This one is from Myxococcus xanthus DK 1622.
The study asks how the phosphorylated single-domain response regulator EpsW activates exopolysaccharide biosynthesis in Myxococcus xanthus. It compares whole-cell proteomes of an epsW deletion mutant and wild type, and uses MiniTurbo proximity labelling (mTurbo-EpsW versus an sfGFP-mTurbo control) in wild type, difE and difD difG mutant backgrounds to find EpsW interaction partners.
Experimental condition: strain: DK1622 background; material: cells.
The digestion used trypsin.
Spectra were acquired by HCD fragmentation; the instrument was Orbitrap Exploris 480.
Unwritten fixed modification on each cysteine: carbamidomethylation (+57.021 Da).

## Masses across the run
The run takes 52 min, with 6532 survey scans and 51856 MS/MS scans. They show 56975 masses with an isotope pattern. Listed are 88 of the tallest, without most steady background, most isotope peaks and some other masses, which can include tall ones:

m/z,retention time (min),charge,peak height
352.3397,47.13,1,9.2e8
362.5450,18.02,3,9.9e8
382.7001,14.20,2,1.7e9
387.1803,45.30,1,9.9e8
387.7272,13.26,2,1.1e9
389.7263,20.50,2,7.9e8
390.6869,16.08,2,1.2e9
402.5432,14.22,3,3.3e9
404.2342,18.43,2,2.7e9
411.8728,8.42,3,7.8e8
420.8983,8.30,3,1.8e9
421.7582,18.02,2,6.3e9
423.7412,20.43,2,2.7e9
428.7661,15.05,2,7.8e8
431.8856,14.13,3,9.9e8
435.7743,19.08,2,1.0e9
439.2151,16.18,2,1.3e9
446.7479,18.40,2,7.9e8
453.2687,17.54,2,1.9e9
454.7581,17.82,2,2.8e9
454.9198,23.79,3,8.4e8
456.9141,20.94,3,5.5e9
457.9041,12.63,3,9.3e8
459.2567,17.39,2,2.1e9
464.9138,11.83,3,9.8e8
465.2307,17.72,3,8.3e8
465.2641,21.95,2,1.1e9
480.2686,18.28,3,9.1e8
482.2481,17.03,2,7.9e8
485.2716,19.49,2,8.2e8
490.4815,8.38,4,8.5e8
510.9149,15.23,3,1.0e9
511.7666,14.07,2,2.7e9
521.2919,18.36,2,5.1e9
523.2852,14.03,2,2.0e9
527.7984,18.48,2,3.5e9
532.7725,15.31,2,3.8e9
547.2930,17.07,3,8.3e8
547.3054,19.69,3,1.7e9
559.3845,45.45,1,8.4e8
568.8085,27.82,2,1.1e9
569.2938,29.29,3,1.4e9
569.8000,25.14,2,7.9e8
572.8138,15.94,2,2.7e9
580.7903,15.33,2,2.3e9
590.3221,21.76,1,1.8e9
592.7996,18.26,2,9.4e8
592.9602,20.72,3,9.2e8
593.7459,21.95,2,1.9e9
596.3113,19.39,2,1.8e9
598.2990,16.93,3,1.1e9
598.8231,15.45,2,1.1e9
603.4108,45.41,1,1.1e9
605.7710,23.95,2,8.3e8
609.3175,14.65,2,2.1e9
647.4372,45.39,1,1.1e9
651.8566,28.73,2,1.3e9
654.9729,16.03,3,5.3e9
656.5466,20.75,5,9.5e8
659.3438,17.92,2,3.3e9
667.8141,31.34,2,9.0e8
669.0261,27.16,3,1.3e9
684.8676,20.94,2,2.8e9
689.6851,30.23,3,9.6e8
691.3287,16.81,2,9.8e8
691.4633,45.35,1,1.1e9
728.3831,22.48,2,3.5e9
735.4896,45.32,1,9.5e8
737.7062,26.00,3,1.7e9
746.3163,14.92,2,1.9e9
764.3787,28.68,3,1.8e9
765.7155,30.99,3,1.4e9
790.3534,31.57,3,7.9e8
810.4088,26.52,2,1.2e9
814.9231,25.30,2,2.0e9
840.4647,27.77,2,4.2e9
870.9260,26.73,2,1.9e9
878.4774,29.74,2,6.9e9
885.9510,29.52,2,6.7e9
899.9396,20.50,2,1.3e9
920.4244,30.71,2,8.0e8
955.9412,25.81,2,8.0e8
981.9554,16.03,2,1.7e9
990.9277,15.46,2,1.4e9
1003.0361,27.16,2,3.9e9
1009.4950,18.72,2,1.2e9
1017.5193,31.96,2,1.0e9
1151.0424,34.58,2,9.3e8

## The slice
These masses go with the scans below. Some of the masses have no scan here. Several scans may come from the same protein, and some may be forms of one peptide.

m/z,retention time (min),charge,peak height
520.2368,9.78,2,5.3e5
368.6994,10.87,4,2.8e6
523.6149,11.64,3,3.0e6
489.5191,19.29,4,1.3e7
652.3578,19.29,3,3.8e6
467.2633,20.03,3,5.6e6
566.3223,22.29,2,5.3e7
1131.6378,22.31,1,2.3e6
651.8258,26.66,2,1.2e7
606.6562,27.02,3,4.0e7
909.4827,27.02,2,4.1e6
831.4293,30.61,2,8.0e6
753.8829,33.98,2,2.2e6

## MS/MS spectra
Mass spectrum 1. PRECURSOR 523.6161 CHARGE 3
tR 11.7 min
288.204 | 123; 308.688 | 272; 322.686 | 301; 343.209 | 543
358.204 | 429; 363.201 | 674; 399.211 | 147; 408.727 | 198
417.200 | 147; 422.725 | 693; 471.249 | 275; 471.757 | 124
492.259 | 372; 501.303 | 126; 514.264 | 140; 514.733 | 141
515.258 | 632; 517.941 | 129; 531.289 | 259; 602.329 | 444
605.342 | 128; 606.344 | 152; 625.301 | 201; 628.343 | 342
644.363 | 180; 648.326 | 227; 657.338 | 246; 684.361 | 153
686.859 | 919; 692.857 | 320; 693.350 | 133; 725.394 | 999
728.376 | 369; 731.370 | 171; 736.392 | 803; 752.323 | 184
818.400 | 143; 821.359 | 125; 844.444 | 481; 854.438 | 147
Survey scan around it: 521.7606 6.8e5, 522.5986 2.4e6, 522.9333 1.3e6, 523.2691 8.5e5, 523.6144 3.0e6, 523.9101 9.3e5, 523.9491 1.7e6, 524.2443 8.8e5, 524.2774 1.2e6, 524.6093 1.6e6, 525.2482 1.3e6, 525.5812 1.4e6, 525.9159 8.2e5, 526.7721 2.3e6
Interpreted peaks:
b6 2+	322.686
y3	343.209
b7 2+	358.204
y7 2+	363.201
b8 2+	422.725
b9 2+	471.249
y5	515.258
precursor-NH3 3+	517.941
y6	628.343
b6	644.363
y13 2+	686.859
y7	725.394
y14 2+	736.392
b8	844.444
y8	854.438
Proposed peptide: PVGRPHAEPLGDAPR (0.99)
Protein: DUF6484 domain-containing protein (MXAN_2094, Q1DAK1)

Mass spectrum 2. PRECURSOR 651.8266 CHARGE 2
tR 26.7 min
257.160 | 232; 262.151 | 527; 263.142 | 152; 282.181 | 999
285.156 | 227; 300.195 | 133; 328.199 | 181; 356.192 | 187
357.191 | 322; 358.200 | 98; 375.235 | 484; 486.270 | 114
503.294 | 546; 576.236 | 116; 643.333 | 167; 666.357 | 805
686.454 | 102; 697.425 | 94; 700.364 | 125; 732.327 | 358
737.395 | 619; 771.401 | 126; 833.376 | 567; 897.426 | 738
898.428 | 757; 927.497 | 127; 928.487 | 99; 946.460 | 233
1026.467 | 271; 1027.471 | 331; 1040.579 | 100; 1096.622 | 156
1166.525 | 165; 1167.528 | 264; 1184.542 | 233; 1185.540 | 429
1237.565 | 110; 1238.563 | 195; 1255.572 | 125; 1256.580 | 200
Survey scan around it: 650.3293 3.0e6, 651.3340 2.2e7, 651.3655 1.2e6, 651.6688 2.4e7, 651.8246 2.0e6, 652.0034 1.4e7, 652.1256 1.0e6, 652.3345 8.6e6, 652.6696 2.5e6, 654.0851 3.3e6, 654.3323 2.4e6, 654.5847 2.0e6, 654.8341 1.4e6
Interpreted peaks:
b3	357.191
y5	576.236
y7	732.327
y8	833.376
y9	946.460
Proposed peptide: LGWLTGVDDNGR (0.90)
Protein: DUF6484 domain-containing protein (MXAN_2094, Q1DAK1)
Probably co-isolated: VTVIGGGLAGTECAYQLSR/3 at m/z 651.33, with y2 262.151, y3 375.235, y4 503.294, y5 666.357, b8 697.425, y6 737.395, y7 897.426, y8 1026.467, y10 1184.542, y11 1255.572

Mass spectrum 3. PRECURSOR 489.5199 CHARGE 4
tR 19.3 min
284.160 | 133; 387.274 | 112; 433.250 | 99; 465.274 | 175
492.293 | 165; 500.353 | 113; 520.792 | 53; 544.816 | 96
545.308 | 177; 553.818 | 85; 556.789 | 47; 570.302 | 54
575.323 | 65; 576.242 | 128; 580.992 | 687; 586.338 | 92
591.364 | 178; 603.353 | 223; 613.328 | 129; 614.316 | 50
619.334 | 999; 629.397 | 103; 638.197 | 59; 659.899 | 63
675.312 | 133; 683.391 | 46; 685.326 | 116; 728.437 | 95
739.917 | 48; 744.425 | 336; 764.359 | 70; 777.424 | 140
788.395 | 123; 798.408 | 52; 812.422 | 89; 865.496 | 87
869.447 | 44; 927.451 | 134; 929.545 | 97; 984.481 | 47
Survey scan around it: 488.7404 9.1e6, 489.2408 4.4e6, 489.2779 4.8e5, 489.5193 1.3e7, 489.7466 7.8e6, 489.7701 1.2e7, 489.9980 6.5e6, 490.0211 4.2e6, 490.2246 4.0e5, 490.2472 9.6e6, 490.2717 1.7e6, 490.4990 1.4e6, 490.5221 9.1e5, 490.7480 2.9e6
Interpreted peaks:
y3	387.274
y8 2+	465.274
y4	500.353
y9-H2O 2+	520.792
y15 3+	580.992
y10 2+	586.338
y16 3+	619.334
y5	629.397
y6	744.425
y8	929.545
Proposed peptide: VDGQRVEIEGKDEIVLR (0.99)
Protein: DUF6484 domain-containing protein (MXAN_2094, Q1DAK1)

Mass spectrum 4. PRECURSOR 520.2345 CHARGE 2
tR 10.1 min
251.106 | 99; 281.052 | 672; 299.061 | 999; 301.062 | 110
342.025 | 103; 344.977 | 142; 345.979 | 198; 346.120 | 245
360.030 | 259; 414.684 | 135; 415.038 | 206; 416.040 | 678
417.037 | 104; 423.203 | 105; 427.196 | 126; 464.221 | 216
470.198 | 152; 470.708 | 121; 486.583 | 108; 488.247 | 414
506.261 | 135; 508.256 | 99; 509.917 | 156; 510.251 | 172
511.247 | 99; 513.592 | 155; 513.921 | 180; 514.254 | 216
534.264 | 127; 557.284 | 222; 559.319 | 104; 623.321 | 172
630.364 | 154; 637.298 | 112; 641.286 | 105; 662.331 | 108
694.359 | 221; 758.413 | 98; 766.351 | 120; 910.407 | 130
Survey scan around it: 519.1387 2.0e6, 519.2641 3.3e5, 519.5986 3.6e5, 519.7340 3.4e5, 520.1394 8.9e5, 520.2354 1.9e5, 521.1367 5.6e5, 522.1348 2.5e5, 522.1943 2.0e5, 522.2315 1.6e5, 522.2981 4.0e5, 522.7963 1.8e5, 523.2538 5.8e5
Interpreted peaks:
b3	346.120
y3	423.203
y5-CH4SO	559.319
y5	623.321
y6	694.359
y7-CH4SO	758.413
Proposed peptide: CGQASITM[Oxidation]R (0.90)
Protein: DUF6484 domain-containing protein (MXAN_2094, Q1DAK1)

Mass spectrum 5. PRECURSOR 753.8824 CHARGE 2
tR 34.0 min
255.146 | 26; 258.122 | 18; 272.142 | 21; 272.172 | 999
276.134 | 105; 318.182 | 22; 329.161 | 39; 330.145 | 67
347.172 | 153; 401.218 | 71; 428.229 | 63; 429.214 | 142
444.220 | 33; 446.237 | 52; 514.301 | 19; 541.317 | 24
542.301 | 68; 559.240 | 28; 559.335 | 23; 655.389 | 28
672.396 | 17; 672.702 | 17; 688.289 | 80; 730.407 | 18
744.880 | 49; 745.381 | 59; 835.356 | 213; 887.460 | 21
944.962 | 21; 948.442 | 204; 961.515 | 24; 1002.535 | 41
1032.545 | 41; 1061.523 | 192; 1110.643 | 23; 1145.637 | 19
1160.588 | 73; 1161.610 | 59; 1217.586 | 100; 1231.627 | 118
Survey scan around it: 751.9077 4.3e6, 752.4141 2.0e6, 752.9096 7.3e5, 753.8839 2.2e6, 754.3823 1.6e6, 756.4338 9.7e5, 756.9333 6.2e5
Interpreted peaks:
y2-NH3	255.146
b2-H2O	258.122
y2	272.172
b2	276.134
internal FAV	318.182
b3-H2O	329.161
b3-NH3	330.145
b3	347.172
b4-H2O	428.229
b4-NH3	429.214
y4	444.220
b4	446.237
b5-H2O	541.317
b5-NH3	542.301
y5	559.240
b6-NH3	655.389
b6	672.396
y6	688.289
precursor-H2O 2+	744.880
precursor-NH3 2+	745.381
y7	835.356
y8	948.442
y9	1061.523
y10	1160.588
b11-H2O	1217.586
y11	1231.627
Proposed peptide: QFAVLLFEDGDPR (0.99)
Protein: DUF6484 domain-containing protein (MXAN_2094, Q1DAK1)

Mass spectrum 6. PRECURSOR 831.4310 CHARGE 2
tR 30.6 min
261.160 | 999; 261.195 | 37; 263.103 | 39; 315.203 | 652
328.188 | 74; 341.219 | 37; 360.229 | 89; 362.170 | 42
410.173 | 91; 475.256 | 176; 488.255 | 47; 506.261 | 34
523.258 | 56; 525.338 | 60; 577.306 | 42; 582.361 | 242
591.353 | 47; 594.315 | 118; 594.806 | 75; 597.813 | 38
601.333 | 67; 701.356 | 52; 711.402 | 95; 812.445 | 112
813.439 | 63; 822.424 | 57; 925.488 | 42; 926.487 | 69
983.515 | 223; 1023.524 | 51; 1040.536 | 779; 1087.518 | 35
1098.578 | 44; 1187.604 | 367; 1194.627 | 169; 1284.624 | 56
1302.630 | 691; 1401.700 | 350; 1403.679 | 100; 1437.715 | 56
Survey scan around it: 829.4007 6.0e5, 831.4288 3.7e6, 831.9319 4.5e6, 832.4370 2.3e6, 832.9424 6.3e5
Interpreted peaks:
b2	261.160
internal DF	263.103
y3	315.203
internal LVD	328.188
b3	360.229
internal VDF	362.170
b4	475.256
y5	525.338
y6	582.361
y14 2+	701.356
y7	711.402
y8	812.445
precursor-H2O 2+	822.424
y9	926.487
y10	983.515
y11	1040.536
y12	1187.604
y13-H2O	1284.624
y13	1302.630
y14	1401.700
Proposed peptide: FLVDFGGNTEGPLPAK (0.99)
Protein: DUF6484 domain-containing protein (MXAN_2094, Q1DAK1)

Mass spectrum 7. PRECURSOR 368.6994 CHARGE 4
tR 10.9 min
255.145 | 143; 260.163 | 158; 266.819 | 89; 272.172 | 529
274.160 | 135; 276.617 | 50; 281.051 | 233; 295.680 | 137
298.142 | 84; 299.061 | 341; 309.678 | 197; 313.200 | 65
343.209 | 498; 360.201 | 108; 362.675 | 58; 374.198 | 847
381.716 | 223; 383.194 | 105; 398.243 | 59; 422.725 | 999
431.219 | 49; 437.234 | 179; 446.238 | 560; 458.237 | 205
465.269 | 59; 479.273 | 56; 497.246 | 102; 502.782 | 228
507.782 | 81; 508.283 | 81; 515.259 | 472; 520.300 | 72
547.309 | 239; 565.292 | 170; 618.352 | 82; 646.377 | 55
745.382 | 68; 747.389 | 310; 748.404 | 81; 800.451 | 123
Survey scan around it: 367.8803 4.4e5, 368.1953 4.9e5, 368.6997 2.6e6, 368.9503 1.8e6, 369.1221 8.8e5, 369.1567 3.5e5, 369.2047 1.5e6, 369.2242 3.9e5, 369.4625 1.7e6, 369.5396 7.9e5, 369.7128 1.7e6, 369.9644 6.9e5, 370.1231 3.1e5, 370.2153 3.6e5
Relative to scan 1, this peptide measures about 97.06 Da lighter. The peaks in common include that scan's y3 and y5. Shifted by that mass, divided by the ion's charge: scan 1's b6 to 547.309 (b5 here), b6 2+ to 274.160 (b5 2+ here), b7 2+ to 309.678 (b6 2+ here), b8 to 747.389 (b7 here), b8 2+ to 374.198 (b7 2+ here).
Interpreted peaks:
y2-NH3	255.145
y2	272.172
b5 2+	274.160
internal AEP	298.142
b6 2+	309.678
b3	313.200
y3	343.209
b7 2+	374.198
internal PLGD	383.194
b8 2+	422.725
y4	458.237
b9 2+	479.273
y5-H2O	497.246
b10 2+	507.782
b10 2+ isotope	508.283
y5	515.259
b5	547.309
b11 2+	565.292
b6	618.352
b7	747.389
Proposed peptide: VGRPHAEPLGDAPR (0.99)
Protein: DUF6484 domain-containing protein (MXAN_2094, Q1DAK1)

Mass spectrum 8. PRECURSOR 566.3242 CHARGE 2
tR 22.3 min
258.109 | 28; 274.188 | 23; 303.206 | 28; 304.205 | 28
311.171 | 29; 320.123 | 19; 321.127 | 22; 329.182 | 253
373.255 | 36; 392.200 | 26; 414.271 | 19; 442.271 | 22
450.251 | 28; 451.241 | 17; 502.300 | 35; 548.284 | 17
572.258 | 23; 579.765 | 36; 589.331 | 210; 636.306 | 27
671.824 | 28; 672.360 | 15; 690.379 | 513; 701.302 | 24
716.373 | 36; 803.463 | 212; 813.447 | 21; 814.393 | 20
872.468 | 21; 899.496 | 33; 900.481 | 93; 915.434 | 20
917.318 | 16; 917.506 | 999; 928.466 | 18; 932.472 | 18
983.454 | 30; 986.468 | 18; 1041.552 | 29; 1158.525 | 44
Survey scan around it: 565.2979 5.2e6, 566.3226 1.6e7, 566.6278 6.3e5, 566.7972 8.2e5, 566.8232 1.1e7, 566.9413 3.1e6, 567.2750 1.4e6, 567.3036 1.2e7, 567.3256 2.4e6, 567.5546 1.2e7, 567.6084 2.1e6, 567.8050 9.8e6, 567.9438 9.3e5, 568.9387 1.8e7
Interpreted peaks:
y2	274.188
b3-H2O	311.171
b3	329.182
y3	373.255
a4	414.271
b4	442.271
y8-H2O 2+	450.251
y4	502.300
y5	589.331
y6	690.379
y7	803.463
y8-H2O	899.496
y8-NH3	900.481
y8	917.506
Proposed peptide: TINLTSEVVR (0.99)
Protein: DUF6484 domain-containing protein (MXAN_2094, Q1DAK1)
Probably co-isolated: AEGVALGDATLEHMER/3 at m/z 566.94, with b3 258.109, y4 572.258, y5 701.302, y6 814.393, y7 915.434, y8 986.468, y10 1158.525

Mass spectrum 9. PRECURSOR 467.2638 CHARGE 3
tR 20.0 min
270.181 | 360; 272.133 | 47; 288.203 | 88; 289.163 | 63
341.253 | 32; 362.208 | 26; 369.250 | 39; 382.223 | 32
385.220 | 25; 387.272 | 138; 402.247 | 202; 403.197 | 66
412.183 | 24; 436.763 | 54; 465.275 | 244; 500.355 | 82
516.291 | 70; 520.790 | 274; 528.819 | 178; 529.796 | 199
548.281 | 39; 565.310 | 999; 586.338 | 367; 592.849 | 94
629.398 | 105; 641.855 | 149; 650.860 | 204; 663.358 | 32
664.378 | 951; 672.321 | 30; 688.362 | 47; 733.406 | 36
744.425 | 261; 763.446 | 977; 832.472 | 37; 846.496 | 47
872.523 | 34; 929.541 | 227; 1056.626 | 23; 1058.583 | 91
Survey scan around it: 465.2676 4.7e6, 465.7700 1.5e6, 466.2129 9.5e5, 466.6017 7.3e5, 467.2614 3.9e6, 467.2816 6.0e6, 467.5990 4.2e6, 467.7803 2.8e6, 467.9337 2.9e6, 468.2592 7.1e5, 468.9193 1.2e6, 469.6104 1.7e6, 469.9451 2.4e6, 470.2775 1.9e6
Compared with scan 3, the neutral mass is about 555.28 Da lighter. The peaks in common include scan 3's y3, y4, y5, y6, y8, y8 2+ and y10 2+.
Interpreted peaks:
y2	288.203
y3	387.272
y7 2+	436.763
y8 2+	465.275
y4	500.355
y9-H2O 2+	520.790
y9 2+	529.796
b10-NH3 2+	548.281
y10 2+	586.338
y5	629.398
y11-H2O 2+	641.855
y11 2+	650.860
y6	744.425
y7	872.523
y8	929.541
y9	1058.583
Proposed peptide: VEIEGKDEIVLR (0.99)
Protein: DUF6484 domain-containing protein (MXAN_2094, Q1DAK1)
Probably co-isolated: AVVVYLNR/2 at m/z 467.28, with b3 270.181, y2 289.163, b4 369.250, y3 402.247, y4 565.310, y5 664.378, y6 763.446

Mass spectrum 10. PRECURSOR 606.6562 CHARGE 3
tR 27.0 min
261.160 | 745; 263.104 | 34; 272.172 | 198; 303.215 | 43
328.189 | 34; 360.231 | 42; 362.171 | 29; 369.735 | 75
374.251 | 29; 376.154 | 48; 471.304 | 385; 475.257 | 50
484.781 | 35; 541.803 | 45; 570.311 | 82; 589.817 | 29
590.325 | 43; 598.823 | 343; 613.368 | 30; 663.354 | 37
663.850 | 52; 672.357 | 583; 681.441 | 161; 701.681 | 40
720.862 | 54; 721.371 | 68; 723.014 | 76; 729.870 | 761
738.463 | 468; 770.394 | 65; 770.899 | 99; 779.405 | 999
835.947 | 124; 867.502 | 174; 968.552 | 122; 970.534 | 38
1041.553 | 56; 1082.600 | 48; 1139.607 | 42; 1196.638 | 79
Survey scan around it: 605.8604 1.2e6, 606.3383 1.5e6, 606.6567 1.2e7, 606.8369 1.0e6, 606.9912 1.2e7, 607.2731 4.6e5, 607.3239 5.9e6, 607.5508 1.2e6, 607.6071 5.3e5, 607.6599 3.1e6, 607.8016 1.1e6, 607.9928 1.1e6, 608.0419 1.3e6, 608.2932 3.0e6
Against scan 6, this peptide measures about 156.10 Da heavier. Recurring here: scan 6's b2, b3 and b4. Shifted by that mass: scan 6's y3 to 471.304 (y4 here), y5 to 681.441 (y6 here), y6 to 738.463 (y7 here), y7 to 867.502 (y8 here), y8 to 968.552 (y9 here).
Interpreted peaks:
b2	261.160
internal DF	263.104
y2	303.215
internal LVD	328.189
b3	360.231
internal VDF	362.171
y7 2+	369.735
y3	374.251
y4	471.304
b4	475.257
y9 2+	484.781
y10 2+	541.803
y11 2+	570.311
y12-H2O 2+	589.817
y12 2+	598.823
y13-H2O 2+	663.354
y13-NH3 2+	663.850
y13 2+	672.357
y6	681.441
y14-H2O 2+	720.862
y14 2+	729.870
y7	738.463
y15-H2O 2+	770.394
y15-NH3 2+	770.899
y15 2+	779.405
y16 2+	835.947
y8	867.502
y9	968.552
y10	1082.600
y11	1139.607
y12	1196.638
Proposed peptide: FLVDFGGNTEGPLPAKR (0.99)
Protein: DUF6484 domain-containing protein (MXAN_2094, Q1DAK1)

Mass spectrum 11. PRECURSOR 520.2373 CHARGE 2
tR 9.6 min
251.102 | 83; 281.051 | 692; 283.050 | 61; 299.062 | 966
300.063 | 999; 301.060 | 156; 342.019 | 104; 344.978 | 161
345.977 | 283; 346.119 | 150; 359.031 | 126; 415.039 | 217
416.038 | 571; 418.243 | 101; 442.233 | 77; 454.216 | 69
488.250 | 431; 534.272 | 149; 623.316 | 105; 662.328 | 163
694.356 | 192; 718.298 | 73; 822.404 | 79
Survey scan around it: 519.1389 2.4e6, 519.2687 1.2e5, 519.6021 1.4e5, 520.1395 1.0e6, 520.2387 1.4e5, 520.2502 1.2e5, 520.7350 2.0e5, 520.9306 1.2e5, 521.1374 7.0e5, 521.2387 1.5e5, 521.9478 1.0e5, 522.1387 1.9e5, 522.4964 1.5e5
The same precursor as scan 4 and at about the same time. Recurring here: that scan's b3, y5 and y6.
Interpreted peaks:
b3	346.119
y5	623.316
y6	694.356
y7	822.404
Proposed peptide: CGQASITM[Oxidation]R (0.90)
Protein: DUF6484 domain-containing protein (MXAN_2094, Q1DAK1)

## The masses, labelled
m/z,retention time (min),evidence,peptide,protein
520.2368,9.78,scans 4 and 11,CGQASITM[Oxidation]R,DUF6484 domain-containing protein (Q1DAK1)
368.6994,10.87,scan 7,VGRPHAEPLGDAPR,DUF6484 domain-containing protein (Q1DAK1)
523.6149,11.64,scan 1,PVGRPHAEPLGDAPR,DUF6484 domain-containing protein (Q1DAK1)
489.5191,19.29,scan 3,VDGQRVEIEGKDEIVLR,DUF6484 domain-containing protein (Q1DAK1)
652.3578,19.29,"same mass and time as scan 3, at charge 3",VDGQRVEIEGKDEIVLR,DUF6484 domain-containing protein (Q1DAK1)
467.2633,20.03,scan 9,VEIEGKDEIVLR,DUF6484 domain-containing protein (Q1DAK1)
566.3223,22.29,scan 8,TINLTSEVVR,DUF6484 domain-containing protein (Q1DAK1)
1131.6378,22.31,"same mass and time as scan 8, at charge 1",TINLTSEVVR,DUF6484 domain-containing protein (Q1DAK1)
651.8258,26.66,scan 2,LGWLTGVDDNGR,DUF6484 domain-containing protein (Q1DAK1)
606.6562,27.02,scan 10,FLVDFGGNTEGPLPAKR,DUF6484 domain-containing protein (Q1DAK1)
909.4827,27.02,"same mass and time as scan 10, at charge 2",FLVDFGGNTEGPLPAKR,DUF6484 domain-containing protein (Q1DAK1)
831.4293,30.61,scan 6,FLVDFGGNTEGPLPAK,DUF6484 domain-containing protein (Q1DAK1)
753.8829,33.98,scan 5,QFAVLLFEDGDPR,DUF6484 domain-containing protein (Q1DAK1)

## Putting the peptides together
- Scans 1, 2, 3, 4, 5, 6, 7, 8, 9, 10 and 11: 10 peptides of DUF6484 domain-containing protein (MXAN_2094, Q1DAK1). These scans cover residues 4-18, 26-64, 71-83 and 122-147 of its 177 residues.